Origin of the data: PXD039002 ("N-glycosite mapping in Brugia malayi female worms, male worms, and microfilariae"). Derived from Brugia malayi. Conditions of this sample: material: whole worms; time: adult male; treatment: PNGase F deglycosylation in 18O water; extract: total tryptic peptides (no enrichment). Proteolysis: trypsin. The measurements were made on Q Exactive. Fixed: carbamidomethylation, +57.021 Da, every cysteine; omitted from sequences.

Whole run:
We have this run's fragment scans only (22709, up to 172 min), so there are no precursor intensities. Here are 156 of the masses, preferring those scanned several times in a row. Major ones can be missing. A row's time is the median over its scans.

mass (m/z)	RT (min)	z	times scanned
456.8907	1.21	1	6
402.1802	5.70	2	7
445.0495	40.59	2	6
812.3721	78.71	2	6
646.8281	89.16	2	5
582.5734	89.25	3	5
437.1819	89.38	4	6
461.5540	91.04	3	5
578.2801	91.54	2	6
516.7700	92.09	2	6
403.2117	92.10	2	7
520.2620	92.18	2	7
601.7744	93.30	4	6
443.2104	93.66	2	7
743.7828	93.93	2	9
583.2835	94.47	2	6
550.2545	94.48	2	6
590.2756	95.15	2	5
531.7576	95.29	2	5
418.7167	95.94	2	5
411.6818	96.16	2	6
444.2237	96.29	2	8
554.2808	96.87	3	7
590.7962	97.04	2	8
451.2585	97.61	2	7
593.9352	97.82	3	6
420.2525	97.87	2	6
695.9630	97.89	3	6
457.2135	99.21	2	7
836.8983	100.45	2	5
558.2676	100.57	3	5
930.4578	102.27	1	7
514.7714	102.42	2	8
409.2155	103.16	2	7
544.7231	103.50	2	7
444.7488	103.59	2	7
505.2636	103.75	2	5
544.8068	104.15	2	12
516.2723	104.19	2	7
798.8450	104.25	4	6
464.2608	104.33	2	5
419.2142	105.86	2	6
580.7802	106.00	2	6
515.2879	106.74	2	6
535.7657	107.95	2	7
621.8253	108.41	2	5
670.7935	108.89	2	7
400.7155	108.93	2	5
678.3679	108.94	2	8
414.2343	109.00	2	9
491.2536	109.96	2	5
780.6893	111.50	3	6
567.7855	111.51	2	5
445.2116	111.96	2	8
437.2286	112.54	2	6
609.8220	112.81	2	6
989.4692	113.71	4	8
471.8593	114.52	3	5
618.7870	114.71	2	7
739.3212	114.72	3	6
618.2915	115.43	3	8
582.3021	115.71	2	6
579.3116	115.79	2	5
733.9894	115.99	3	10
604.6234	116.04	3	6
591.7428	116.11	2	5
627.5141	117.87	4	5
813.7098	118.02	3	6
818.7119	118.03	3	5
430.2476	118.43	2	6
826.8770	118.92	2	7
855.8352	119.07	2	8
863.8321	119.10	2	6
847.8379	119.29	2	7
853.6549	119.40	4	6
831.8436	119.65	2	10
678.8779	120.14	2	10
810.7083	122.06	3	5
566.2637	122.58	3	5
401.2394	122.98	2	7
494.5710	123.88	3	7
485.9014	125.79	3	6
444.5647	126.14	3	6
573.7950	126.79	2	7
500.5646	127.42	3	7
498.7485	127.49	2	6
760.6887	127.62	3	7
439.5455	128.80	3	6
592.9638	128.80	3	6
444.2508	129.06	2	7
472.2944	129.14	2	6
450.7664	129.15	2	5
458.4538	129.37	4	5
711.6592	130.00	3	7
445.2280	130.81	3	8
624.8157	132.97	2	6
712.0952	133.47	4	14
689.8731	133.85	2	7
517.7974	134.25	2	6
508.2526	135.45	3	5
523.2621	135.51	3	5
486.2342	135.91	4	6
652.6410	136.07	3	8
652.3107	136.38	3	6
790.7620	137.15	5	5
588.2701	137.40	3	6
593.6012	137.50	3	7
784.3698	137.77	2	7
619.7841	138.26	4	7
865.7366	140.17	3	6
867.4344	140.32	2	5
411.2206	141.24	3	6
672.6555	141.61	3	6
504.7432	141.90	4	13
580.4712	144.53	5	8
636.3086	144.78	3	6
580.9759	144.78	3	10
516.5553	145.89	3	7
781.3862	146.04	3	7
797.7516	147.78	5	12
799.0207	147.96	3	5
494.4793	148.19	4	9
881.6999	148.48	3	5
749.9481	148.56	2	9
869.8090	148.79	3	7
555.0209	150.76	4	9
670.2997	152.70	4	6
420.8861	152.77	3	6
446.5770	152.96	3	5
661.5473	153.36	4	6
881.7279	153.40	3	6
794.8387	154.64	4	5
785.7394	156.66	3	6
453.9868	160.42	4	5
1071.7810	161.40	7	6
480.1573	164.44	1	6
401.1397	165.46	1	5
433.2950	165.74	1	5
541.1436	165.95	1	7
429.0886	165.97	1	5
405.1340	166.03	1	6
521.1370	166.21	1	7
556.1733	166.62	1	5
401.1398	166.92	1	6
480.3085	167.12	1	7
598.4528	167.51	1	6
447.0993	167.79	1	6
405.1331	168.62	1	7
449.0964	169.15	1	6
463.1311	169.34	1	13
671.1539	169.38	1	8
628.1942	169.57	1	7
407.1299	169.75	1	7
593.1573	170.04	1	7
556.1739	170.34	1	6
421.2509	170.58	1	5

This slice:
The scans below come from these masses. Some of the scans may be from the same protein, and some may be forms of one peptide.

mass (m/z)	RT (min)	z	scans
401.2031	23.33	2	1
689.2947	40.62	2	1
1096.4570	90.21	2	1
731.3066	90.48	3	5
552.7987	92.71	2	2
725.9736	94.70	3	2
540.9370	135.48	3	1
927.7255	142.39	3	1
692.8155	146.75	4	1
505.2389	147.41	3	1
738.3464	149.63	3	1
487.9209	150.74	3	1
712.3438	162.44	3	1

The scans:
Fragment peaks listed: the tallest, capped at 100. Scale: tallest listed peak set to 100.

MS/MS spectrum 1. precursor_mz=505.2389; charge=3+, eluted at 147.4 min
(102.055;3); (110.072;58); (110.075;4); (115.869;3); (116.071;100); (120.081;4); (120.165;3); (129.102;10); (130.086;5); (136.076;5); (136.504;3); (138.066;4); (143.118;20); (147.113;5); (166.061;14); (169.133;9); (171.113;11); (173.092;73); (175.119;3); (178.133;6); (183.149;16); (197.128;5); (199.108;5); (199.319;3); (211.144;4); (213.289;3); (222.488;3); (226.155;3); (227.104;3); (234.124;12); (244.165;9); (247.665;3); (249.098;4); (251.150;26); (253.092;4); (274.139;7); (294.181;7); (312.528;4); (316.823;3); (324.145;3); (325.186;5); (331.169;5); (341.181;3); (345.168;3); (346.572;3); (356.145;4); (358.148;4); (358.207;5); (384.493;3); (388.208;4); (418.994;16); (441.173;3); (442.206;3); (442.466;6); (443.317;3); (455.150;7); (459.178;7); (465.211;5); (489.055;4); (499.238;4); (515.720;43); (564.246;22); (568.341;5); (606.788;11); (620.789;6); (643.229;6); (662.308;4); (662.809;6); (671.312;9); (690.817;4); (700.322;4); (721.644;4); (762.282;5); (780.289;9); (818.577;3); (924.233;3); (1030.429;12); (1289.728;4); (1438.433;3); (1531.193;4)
Call: IHHSTHDSDPLTGP [0.99]
Source protein: Bm4976, isoform b (Bm4976, A0A1I9G0K6)
Marked peaks:
- 110.072: Imm-H
- 116.071: y1
- 173.092: y2
- 183.149: internal PL-CO
- 211.144: internal PL
- 251.150: b2
- 253.092: internal HD
- 274.139: y3
- 388.208: b3
- 441.173: internal STHD
- 455.150: internal HDSD
- 499.238: precursor-H2O^3
- 515.720: b9^2
- 564.246: b10^2
- 620.789: b11^2
- 662.308: b12-H2O^2
- 662.809: b12-H2O^2 M+1
- 671.312: b12^2
- 690.817: b13-H2O^2
- 1030.429: b9

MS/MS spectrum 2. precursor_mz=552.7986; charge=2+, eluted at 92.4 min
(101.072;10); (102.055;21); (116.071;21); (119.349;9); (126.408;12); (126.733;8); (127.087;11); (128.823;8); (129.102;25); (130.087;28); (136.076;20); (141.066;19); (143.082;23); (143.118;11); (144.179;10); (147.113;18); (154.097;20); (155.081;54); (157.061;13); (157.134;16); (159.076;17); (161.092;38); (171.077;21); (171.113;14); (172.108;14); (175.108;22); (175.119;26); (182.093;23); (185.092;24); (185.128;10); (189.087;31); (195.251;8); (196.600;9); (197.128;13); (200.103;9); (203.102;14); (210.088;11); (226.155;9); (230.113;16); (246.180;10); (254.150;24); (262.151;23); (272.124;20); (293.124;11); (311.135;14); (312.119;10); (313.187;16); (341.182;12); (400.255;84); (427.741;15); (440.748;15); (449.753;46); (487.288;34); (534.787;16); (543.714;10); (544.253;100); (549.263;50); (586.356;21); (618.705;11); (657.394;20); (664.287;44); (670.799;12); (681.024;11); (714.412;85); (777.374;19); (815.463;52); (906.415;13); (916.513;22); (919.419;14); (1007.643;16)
Call: TSTTGAVSPGVK [0.99]
Source protein: Bm2468 (Bm17155, A0A0H5S1S2)
Marked peaks:
- 129.102: y1-H2O
- 130.087: y1-NH3
- 147.113: y1
- 161.092: a2
- 171.077: b2-H2O
- 189.087: b2
- 230.113: internal TGA
- 246.180: y2
- 254.150: internal PGV
- 272.124: b3-H2O
- 341.182: internal VSPG
- 400.255: y4
- 449.753: y10-H2O^2
- 487.288: y5
- 586.356: y6
- 657.394: y7
- 714.412: y8
- 815.463: y9
- 916.513: y10
Another precursor seems to contribute: QAELDASESR, charge 2, m/z 553.26; its peaks: y1 175.119, b2 200.103, y2 262.151, y5 549.263, y6 664.287, y7 777.374, y8 906.415

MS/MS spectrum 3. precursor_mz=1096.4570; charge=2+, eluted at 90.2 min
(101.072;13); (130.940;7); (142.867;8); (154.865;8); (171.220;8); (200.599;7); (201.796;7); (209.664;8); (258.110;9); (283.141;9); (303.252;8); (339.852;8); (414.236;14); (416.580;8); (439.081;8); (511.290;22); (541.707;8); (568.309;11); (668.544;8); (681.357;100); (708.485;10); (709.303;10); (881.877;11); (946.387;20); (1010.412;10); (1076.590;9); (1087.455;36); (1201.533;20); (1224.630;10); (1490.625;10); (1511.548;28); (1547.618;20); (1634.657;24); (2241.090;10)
Call: ATQEGASGCESCCLP[Oxidation]GPP[Oxidation]GPK [0.70]; alternatively something unlisted [0.30]
Source protein: Bm11024 (bma-col-110.3, A0A0J9Y2K5), if the peptide is right
Marked peaks:
- 101.072: Imm-Q
- 258.110: internal QE
- 283.141: b3-H2O
- 414.236: y4
- 511.290: y5
- 568.309: y6
- 681.357: y7
- 881.877: y17^2
- 946.387: y18^2
- 1010.412: y19^2
- 1087.455: precursor-H2O^2
- 1201.533: y11
- 1490.625: y13
- 1511.548: b14
- 1547.618: y14
- 1634.657: y15

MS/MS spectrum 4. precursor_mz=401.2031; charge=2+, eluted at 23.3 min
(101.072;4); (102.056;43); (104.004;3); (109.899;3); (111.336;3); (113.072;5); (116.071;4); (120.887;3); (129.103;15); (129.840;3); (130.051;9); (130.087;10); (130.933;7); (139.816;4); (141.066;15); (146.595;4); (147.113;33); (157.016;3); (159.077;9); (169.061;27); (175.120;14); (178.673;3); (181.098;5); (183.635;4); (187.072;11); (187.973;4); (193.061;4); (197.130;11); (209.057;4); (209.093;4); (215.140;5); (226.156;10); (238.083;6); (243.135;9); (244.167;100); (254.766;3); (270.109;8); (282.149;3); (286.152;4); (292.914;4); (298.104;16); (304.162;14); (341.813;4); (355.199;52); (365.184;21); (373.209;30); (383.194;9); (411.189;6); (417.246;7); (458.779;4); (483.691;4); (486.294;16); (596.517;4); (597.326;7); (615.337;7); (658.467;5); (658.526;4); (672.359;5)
Call: EGELEPK [0.99]
Source protein: Bm2468 (Bm17155, A0A0H5S1S2)
Marked peaks:
- 102.056: a1
- 129.103: y1-H2O
- 130.087: y1-NH3
- 147.113: y1
- 159.077: a2
- 169.061: b2-H2O
- 187.072: b2
- 215.140: internal EL-CO
- 226.156: y2-H2O
- 243.135: internal EL
- 244.167: y2
- 298.104: b3-H2O
- 355.199: y3-H2O
- 373.209: y3
- 411.189: b4-H2O
- 486.294: y4
- 597.326: y5-H2O
- 615.337: y5
- 672.359: y6

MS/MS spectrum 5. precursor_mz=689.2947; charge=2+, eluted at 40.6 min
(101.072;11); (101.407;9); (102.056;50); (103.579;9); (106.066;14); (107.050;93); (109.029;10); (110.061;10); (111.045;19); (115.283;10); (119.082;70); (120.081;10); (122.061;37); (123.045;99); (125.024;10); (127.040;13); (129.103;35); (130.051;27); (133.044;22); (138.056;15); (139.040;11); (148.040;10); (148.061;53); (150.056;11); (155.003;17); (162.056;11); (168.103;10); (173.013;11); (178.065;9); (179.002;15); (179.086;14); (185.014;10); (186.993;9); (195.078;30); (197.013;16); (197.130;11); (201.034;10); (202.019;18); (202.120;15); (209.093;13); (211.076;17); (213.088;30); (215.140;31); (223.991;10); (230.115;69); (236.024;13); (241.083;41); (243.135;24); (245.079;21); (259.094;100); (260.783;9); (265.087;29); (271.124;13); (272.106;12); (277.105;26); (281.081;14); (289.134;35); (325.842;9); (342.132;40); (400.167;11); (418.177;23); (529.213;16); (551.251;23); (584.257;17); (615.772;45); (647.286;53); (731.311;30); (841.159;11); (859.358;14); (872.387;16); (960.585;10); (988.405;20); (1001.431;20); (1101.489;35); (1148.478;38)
Call: TQCKEPDELEE [0.99]
Source protein: Bm2468 (Bm17155, A0A0H5S1S2)
Marked peaks:
- 101.072: Imm-Q
- 102.056: Imm-E
- 130.051: y1-H2O
- 133.044: Imm-C(cam)
- 148.061: y1
- 202.120: a2
- 213.088: b2-NH3
- 230.115: b2
- 259.094: y2-H2O
- 277.105: y2
- 342.132: internal EPD
- 400.167: internal CKE-H2O
- 418.177: internal CKE
- 551.251: b9^2
- 584.257: internal PDELE
- 615.772: b10^2
- 647.286: b5
- 731.311: y6
- 859.358: b7
- 988.405: b8
- 1101.489: b9
- 1148.478: y9

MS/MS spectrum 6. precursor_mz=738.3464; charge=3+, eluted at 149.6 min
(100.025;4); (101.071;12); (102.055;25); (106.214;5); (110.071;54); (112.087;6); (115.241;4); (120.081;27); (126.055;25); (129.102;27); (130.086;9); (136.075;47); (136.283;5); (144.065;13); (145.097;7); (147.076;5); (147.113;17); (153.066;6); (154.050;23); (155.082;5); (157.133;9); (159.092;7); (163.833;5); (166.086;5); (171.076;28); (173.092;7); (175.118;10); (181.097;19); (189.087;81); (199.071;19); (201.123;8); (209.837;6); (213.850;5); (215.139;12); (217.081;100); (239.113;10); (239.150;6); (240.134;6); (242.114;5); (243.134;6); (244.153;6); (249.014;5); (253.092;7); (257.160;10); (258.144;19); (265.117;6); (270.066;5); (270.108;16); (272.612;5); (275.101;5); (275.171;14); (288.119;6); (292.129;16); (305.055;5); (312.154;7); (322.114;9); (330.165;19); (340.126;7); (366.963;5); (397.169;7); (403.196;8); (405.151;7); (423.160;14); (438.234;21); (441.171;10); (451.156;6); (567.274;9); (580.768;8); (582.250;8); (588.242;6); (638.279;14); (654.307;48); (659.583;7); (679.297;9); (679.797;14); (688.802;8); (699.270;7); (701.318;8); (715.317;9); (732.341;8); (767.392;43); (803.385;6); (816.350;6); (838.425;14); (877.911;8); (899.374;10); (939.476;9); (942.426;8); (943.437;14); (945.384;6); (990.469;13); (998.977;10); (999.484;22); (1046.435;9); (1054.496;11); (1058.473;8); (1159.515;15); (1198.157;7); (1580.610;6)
Call: SEIESDHTFLDTAISEYQK [0.99]
Source protein: TPR_REGION domain-containing protein (Bm4944, A0A4E9EZQ3)
Marked peaks:
- 101.071: Imm-Q
- 102.055: Imm-E
- 110.071: Imm-H
- 120.081: Imm-F
- 129.102: y1-H2O
- 130.086: y1-NH3
- 136.075: Imm-Y
- 145.097: internal TA-CO
- 147.113: y1
- 155.082: internal TA-H2O
- 173.092: internal TA
- 189.087: a2
- 199.071: b2-H2O
- 201.123: internal IS
- 215.139: internal EI-CO
- 217.081: b2
- 239.113: internal HT
- 243.134: internal EI
- 253.092: internal DH
- 257.160: y2-H2O
- 258.144: y2-NH3
- 270.108: internal DTA-H2O
- 275.171: y2
- 288.119: internal DTA
- 292.129: internal YQ
- 312.154: b3-H2O
- 322.114: internal SDH-H2O
- 330.165: b3
- 340.126: internal SDH
- 438.234: y3
- 441.171: internal SDHT
- 567.274: y4
- 654.307: y5
- 679.297: b12-H2O^2
- 679.797: b12-H2O^2 M+1
- 732.341: precursor-H2O^3
- 767.392: y6
- 838.425: y7
- 877.911: y15^2
- 899.374: b8
- 939.476: y8
- 942.426: y16^2
- 990.469: y17-NH3^2
- 998.977: y17^2
- 999.484: y17^2 M+1
- 1046.435: b9
- 1054.496: y9
- 1159.515: b10

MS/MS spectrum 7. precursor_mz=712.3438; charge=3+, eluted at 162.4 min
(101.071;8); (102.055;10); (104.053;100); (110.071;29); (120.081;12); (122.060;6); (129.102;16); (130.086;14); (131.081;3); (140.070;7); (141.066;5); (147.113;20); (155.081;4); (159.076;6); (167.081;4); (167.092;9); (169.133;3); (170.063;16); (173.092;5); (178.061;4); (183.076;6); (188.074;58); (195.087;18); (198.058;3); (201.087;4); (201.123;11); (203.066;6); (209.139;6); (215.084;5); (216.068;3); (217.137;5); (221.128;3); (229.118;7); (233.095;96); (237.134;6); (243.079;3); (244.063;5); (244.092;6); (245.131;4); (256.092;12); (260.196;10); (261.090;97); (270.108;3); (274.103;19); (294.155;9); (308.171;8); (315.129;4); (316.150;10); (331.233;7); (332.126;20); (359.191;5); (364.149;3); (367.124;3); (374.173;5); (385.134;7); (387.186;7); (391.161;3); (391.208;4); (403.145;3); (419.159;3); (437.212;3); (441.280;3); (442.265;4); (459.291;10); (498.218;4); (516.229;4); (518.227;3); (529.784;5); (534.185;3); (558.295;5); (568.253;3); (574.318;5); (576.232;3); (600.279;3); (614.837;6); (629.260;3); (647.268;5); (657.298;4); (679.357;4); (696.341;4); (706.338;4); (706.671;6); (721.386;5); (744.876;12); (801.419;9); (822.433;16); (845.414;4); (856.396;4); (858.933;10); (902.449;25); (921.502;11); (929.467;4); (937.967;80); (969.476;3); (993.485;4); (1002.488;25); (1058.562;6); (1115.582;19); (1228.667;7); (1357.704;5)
Call: MEASDLMEIGHVTFDQALK [0.99]
Source protein: Bm2468 (Bm17155, A0A0H5S1S2)
Marked peaks:
- 101.071: Imm-Q
- 102.055: Imm-E
- 104.053: Imm-M
- 110.071: Imm-H
- 120.081: Imm-F
- 129.102: y1-H2O
- 130.086: y1-NH3
- 131.081: internal AS-CO
- 141.066: internal AS-H2O
- 147.113: y1
- 159.076: internal AS
- 167.092: internal GH-CO
- 173.092: internal EA-CO
- 183.076: internal EA-H2O
- 195.087: internal GH
- 201.087: internal EA
- 201.123: internal VT
- 203.066: internal SD
- 209.139: internal HV-CO
- 217.137: internal LM-CO
- 229.118: internal DL
- 233.095: a2
- 237.134: internal HV
- 243.079: b2-H2O
- 244.092: internal DQ
- 245.131: internal LM
- 256.092: internal ASD-H2O
- 260.196: y2
- 261.090: b2
- 274.103: internal ASD
- 294.155: internal GHV
- 308.171: internal IGH
- 315.129: internal DQA
- 316.150: internal SDL
- 331.233: y3
- 332.126: b3
- 364.149: internal TFD
- 374.173: internal LME
- 387.186: internal ASDL
- 391.161: a4
- 403.145: internal EASD
- 419.159: b4
- 437.212: internal EIGH
- 441.280: y4-H2O
- 442.265: y4-NH3
- 459.291: y4
- 529.784: y9^2
- 534.185: b5
- 558.295: y10^2
- 574.318: y5
- 614.837: y11^2
- 629.260: b6-H2O
- 647.268: b6
- 657.298: b12^2
- 679.357: y12^2
- 706.338: precursor-H2O^3
- 706.671: precursor-NH3^3
- 721.386: y6
- 744.876: y13^2
- 801.419: y14^2
- 822.433: y7
- 858.933: y15^2
- 902.449: y16^2
- 921.502: y8
- 937.967: y17^2
- 993.485: y18-H2O^2
- 1002.488: y18^2
- 1058.562: y9
- 1115.582: y10
- 1228.667: y11
- 1357.704: y12

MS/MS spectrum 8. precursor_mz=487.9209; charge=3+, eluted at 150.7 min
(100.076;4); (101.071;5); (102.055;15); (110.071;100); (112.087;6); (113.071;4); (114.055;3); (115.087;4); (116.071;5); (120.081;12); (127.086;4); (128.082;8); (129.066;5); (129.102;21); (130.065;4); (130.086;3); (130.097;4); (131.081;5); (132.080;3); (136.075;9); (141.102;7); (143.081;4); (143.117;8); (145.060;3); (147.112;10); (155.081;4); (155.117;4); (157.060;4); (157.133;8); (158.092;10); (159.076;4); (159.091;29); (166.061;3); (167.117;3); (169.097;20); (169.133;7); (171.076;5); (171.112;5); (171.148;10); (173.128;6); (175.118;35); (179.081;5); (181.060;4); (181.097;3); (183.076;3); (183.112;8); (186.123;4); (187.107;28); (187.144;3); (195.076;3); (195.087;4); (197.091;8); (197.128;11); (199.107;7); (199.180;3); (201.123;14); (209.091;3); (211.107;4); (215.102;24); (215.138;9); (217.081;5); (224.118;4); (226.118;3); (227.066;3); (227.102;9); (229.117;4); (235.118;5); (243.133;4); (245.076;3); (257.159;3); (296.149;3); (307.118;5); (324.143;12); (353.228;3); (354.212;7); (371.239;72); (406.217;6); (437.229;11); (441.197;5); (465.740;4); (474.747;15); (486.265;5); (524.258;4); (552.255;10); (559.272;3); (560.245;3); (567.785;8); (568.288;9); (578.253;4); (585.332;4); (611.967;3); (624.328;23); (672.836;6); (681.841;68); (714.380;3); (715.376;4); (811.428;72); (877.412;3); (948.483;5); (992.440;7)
Call: VDLWHPEVDPVR [0.99]
Source protein: TPR_REGION domain-containing protein (Bm4944, A0A4E9EZQ3)
Marked peaks:
- 102.055: Imm-E
- 110.071: Imm-H
- 112.087: Imm-R-NH3
- 158.092: y1-NH3
- 159.091: Imm-W
- 169.133: internal PV-CO
- 175.118: y1
- 186.123: y3^2
- 187.107: a2
- 197.091: b2-H2O
- 197.128: internal PV
- 199.107: internal PE-CO
- 201.123: internal DL-CO
- 209.091: internal PE-H2O
- 215.102: b2
- 227.102: internal PE
- 229.117: internal DL
- 235.118: internal HP
- 257.159: y2-NH3
- 296.149: internal WH-CO
- 324.143: internal WH
- 353.228: y3-H2O
- 354.212: y3-NH3
- 371.239: y3
- 406.217: y7^2
- 437.229: internal LWH
- 441.197: internal PEVD
- 465.740: y8-H2O^2
- 474.747: y8^2
- 486.265: y4
- 552.255: internal DLWH
- 559.272: y9-NH3^2
- 567.785: y9^2
- 568.288: y9^2 M+1
- 585.332: y5
- 624.328: y10^2
- 672.836: y11-H2O^2
- 681.841: y11^2
- 714.380: y6
- 811.428: y7
- 877.412: b7
- 948.483: y8

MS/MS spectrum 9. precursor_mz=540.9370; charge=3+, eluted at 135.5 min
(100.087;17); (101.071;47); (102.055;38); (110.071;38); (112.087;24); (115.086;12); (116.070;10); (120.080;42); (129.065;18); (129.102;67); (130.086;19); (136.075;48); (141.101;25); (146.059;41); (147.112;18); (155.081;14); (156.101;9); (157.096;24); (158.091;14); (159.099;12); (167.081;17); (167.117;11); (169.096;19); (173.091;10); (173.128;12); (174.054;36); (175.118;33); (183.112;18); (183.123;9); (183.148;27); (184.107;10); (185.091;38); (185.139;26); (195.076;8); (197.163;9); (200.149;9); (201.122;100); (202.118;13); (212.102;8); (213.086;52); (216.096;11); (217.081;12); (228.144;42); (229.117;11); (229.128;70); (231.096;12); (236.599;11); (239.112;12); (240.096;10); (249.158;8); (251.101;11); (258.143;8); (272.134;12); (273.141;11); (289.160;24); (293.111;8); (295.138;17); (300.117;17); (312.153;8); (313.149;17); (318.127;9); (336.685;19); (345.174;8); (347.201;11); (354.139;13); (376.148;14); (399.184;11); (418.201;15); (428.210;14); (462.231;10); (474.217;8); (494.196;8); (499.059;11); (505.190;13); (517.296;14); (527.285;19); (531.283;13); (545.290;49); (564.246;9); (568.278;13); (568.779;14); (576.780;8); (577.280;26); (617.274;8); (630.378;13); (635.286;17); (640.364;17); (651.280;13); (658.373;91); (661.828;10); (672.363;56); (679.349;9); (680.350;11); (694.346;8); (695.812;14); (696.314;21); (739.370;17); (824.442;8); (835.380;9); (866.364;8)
Call: no peptide assigned

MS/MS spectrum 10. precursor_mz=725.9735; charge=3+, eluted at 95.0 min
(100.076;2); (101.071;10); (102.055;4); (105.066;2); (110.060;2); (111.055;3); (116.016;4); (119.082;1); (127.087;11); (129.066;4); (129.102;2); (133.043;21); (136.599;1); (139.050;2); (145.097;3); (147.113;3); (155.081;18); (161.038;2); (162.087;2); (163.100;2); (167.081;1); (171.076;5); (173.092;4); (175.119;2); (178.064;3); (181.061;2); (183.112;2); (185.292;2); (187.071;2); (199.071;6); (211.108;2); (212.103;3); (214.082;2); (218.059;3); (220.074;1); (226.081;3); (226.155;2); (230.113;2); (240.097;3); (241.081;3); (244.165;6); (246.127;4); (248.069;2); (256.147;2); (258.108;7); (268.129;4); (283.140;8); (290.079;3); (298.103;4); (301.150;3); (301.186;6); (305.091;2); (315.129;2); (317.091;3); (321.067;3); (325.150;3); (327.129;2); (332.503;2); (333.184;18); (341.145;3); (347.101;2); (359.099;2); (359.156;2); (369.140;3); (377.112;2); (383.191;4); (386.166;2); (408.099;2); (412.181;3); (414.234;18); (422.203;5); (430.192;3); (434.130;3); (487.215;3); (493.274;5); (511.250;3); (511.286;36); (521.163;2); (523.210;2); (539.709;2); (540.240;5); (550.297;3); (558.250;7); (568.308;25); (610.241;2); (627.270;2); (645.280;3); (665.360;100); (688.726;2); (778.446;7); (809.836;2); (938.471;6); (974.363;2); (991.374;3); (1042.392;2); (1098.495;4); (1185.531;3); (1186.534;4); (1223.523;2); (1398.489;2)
Call: ATQEGASGCESCCLPGPP[Oxidation]GPK [0.90]
Source protein: Bm11024 (bma-col-110.3, A0A0J9Y2K5)
Marked peaks:
- 101.071: Imm-Q
- 102.055: Imm-E
- 129.066: internal GA
- 129.102: y1-H2O
- 133.043: Imm-C(cam)
- 145.097: a2
- 147.113: y1
- 155.081: b2-H2O
- 171.076: internal P[Oxidation]G
- 173.092: b2
- 183.112: internal PP[Oxidation]-CO
- 187.071: internal EG
- 211.108: internal PP[Oxidation]
- 212.103: internal TQ-H2O
- 218.059: internal GC
- 220.074: internal SC-CO
- 226.155: y2-H2O
- 230.113: internal TQ
- 240.097: internal QE-H2O
- 244.165: y2
- 248.069: internal SC
- 256.147: y5^2
- 258.108: internal QE
- 268.129: internal GPP[Oxidation]
- 283.140: b3-H2O
- 290.079: internal CE
- 301.150: b3
- 301.186: y3
- 305.091: internal SGC
- 315.129: internal QEG
- 321.067: internal CC
- 325.150: internal GPP[Oxidation]G
- 333.184: y7^2
- 341.145: internal TQE-H2O
- 347.101: internal GCE
- 359.099: internal CES-H2O
- 359.156: internal TQE
- 377.112: internal CES
- 386.166: internal QEGA
- 408.099: internal SCC
- 412.181: b4-H2O
- 414.234: y4
- 422.203: internal PGPP[Oxidation]G
- 430.192: b4
- 434.130: internal SGCE
- 487.215: b5
- 511.286: y5
- 540.240: b6-H2O
- 558.250: b6
- 568.308: y6
- 627.270: b7-H2O
- 645.280: b7
- 665.360: y7
- 778.446: y8
- 809.836: y15^2
- 938.471: y9
- 991.374: b10
- 1098.495: y10
- 1185.531: y11
- 1186.534: y11 M+1

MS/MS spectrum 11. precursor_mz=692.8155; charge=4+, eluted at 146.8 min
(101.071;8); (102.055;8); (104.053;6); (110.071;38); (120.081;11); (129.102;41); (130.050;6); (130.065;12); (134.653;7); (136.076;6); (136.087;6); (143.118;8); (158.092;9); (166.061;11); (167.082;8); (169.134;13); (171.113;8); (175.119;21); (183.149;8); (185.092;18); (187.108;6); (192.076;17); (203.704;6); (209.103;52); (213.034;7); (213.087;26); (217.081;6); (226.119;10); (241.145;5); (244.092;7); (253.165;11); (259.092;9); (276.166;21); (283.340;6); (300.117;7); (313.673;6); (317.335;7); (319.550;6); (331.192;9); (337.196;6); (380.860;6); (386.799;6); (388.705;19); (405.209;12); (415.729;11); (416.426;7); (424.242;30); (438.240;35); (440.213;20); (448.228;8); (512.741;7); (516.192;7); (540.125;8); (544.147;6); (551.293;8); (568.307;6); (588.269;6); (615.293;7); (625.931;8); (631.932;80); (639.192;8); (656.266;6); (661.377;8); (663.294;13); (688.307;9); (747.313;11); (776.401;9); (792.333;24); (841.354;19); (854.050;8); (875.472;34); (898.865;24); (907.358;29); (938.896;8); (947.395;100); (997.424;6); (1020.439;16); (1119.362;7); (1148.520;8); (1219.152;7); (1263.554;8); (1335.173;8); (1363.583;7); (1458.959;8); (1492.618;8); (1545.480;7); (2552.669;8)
Call: AHKPVQDVPDSTDDDKLDEEEETR [0.99]
Source protein: TPR_REGION domain-containing protein (Bm4944, A0A4E9EZQ3)
Marked peaks:
- 101.071: Imm-Q
- 102.055: Imm-E
- 110.071: Imm-H
- 158.092: y1-NH3
- 175.119: y1
- 185.092: internal PD-CO
- 209.103: b2
- 213.087: internal PD
- 217.081: internal TD
- 244.092: internal QD
- 259.092: internal EE
- 276.166: y2
- 300.117: internal PDS
- 331.192: b6^2
- 337.196: b3
- 388.705: b7^2
- 405.209: y3
- 438.240: b8^2
- 440.213: internal PVQD
- 516.192: internal PDSTD
- 631.932: y16^3
- 661.377: b6
- 663.294: y5
- 688.307: precursor-H2O^4
- 747.313: y12^2
- 776.401: b7
- 792.333: y6
- 841.354: y14^2
- 854.050: y22^3
- 875.472: b8
- 898.865: y15^2
- 907.358: y7
- 947.395: y16^2
- 1020.439: y8

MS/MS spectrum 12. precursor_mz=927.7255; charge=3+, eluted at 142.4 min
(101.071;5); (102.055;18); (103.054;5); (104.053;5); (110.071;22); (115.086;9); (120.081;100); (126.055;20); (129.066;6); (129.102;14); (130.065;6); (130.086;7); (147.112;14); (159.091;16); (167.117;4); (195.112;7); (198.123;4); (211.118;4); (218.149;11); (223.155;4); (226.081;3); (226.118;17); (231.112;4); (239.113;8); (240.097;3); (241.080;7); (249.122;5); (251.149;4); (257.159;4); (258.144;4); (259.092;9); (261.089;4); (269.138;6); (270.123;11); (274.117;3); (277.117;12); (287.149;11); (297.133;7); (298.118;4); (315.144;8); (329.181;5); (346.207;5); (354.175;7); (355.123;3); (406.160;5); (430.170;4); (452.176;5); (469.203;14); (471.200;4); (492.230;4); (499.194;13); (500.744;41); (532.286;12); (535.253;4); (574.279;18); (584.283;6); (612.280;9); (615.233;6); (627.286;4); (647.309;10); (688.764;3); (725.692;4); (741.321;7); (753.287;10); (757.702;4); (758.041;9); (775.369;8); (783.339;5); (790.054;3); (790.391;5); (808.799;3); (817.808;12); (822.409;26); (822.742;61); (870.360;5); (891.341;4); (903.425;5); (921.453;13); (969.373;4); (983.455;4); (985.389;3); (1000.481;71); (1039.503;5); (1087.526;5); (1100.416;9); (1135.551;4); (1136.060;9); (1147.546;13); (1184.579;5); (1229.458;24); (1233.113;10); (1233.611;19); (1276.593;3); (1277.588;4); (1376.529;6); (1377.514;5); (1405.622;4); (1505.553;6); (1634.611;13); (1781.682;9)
Call: METHIEEDDEFEEFPQQDWQAK [0.99]
Source protein: 26S proteasome complex subunit dss-1 (Bma-dss-1, A8Q8I2)
Marked peaks:
- 101.071: Imm-Q
- 102.055: Imm-E
- 104.053: Imm-M
- 110.071: Imm-H
- 120.081: Imm-F
- 129.102: y1-H2O
- 130.086: y1-NH3
- 147.112: y1
- 159.091: Imm-W
- 198.123: internal PQ-CO
- 211.118: internal TH-CO
- 218.149: y2
- 223.155: internal HI-CO
- 226.118: internal PQ
- 239.113: internal TH
- 241.080: internal EE-H2O
- 249.122: internal EF-CO
- 251.149: internal HI
- 259.092: internal EE
- 261.089: b2
- 277.117: internal EF
- 287.149: internal WQ-CO
- 315.144: internal WQ
- 329.181: y3-NH3
- 346.207: y3
- 354.175: internal PQQ
- 406.160: internal EFE
- 430.170: internal QDW
- 469.203: internal PQQD
- 471.200: a4
- 492.230: y8-NH3^2
- 499.194: b4
- 500.744: y8^2
- 532.286: y4
- 574.279: y9^2
- 584.283: a5
- 612.280: b5
- 615.233: b10^2
- 647.309: y5
- 688.764: b11^2
- 741.321: b6
- 753.287: b12^2
- 775.369: y6
- 783.339: internal PQQDWQ
- 808.799: b13-H2O^2
- 817.808: b13^2
- 870.360: b7
- 891.341: b14^2
- 903.425: y7
- 983.455: y8-NH3
- 985.389: b8
- 1000.481: y8
- 1100.416: b9
- 1147.546: y9
- 1229.458: b10
- 1276.593: y10
- 1277.588: y10 M+1
- 1376.529: b11
- 1405.622: y11
- 1634.611: b13
- 1781.682: b14

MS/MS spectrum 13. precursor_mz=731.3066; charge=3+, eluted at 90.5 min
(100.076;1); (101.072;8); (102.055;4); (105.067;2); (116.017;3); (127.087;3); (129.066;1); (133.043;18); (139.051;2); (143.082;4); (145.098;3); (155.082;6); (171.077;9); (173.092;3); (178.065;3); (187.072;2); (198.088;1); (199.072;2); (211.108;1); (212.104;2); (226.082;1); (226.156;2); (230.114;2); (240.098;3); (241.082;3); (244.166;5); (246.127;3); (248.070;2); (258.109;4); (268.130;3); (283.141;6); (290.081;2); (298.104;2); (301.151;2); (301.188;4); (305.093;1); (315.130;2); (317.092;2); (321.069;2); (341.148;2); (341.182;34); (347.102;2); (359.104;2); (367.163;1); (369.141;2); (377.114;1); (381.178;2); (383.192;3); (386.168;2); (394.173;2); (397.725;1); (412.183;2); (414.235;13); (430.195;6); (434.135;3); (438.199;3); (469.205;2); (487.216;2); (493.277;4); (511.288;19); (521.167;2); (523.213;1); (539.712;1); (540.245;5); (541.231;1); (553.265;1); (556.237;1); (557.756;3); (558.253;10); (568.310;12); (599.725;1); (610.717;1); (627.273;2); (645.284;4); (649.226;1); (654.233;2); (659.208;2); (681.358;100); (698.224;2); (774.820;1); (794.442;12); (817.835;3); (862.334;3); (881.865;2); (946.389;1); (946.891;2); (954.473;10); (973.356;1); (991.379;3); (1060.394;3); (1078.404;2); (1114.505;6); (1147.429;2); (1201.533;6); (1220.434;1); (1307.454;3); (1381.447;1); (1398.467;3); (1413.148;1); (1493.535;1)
Relative to scan 10, the neutral mass is about 16.00 Da heavier. Shared peaks include scan 10's b6, b7, b10, y2, y3, y4, y5 and y6. Shifted by that mass, divided by the ion's charge: that scan's y7 to 681.358, y7^2 to 341.182, y8 to 794.442, y9 to 954.473, y10 to 1114.505.
Call: ATQEGASGCESCCLP[Oxidation]GPP[Oxidation]GPK [0.90]
Source protein: Bm11024 (bma-col-110.3, A0A0J9Y2K5)
Marked peaks:
- 101.072: Imm-Q
- 102.055: Imm-E
- 129.066: internal GA
- 133.043: Imm-C(cam)
- 143.082: internal P[Oxidation]G-CO
- 145.098: a2
- 155.082: b2-H2O
- 171.077: internal P[Oxidation]G
- 173.092: b2
- 187.072: internal EG
- 211.108: internal PP[Oxidation]
- 212.104: internal TQ-H2O
- 226.156: y2-H2O
- 230.114: internal TQ
- 240.098: internal QE-H2O
- 244.166: y2
- 248.070: internal SC
- 258.109: internal QE
- 268.130: internal P[Oxidation]GP
- 283.141: b3-H2O
- 290.081: internal CE
- 301.151: b3
- 301.188: y3
- 305.093: internal SGC
- 315.130: internal QEG
- 321.069: internal CC
- 341.182: y7^2
- 347.102: internal GCE
- 359.104: internal CES-H2O
- 377.114: internal CES
- 381.178: internal P[Oxidation]GPP[Oxidation]
- 386.168: internal QEGA
- 397.725: y8^2
- 412.183: b4-H2O
- 414.235: y4
- 430.195: b4
- 434.135: internal SGCE
- 438.199: internal P[Oxidation]GPP[Oxidation]G
- 469.205: b5-H2O
- 487.216: b5
- 511.288: y5
- 540.245: b6-H2O
- 541.231: b6-NH3
- 557.756: y10^2
- 558.253: b6
- 568.310: y6
- 627.273: b7-H2O
- 645.284: b7
- 681.358: y7
- 794.442: y8
- 817.835: y15^2
- 862.334: b9
- 881.865: y17^2
- 946.389: y18^2
- 946.891: y18^2 M+1
- 954.473: y9
- 991.379: b10
- 1060.394: b11-H2O
- 1078.404: b11
- 1114.505: y10
- 1201.533: y11
- 1220.434: b12-H2O
- 1381.447: b13-NH3
- 1398.467: b13
- 1493.535: b14-H2O

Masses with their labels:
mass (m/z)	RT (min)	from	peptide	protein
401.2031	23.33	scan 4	EGELEPK	Bm2468 (A0A0H5S1S2)
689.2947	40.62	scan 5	TQCKEPDELEE	Bm2468 (A0A0H5S1S2)
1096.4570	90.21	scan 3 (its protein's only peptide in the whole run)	ATQEGASGCESCCLP[Oxidation]GPP[Oxidation]GPK (uncertain)	bma-col-110.3, if the peptide is right (rests on one peptide)
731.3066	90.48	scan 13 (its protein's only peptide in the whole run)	ATQEGASGCESCCLP[Oxidation]GPP[Oxidation]GPK	bma-col-110.3 (rests on one peptide)
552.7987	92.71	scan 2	TSTTGAVSPGVK	Bm2468 (A0A0H5S1S2)
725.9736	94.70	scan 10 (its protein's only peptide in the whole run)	ATQEGASGCESCCLPGPP[Oxidation]GPK	bma-col-110.3 (rests on one peptide)
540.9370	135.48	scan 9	unknown	-
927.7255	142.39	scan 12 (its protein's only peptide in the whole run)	METHIEEDDEFEEFPQQDWQAK	Bma-dss-1 (rests on one peptide)
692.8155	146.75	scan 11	AHKPVQDVPDSTDDDKLDEEEETR	TPR_REGION domain-containing protein (A0A4E9EZQ3)
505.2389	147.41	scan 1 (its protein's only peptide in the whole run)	IHHSTHDSDPLTGP	Bm4976, isoform b (A0A1I9G0K6) (rests on one peptide)
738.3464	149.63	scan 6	SEIESDHTFLDTAISEYQK	TPR_REGION domain-containing protein (A0A4E9EZQ3)
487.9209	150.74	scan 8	VDLWHPEVDPVR	TPR_REGION domain-containing protein (A0A4E9EZQ3)
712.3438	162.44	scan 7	MEASDLMEIGHVTFDQALK	Bm2468 (A0A0H5S1S2)

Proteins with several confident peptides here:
- Scans 2, 4, 5 and 7: 4 peptides of Bm2468 (Bm17155, A0A0H5S1S2). These scans cover residues 155-173, 226-232, 357-368 and 373-383 of its 383 residues.
- Scans 6, 8 and 11: 3 peptides of TPR_REGION domain-containing protein (Bm4944, A0A4E9EZQ3). These scans cover residues 110-133, 456-474 and 810-821 of its 828 residues.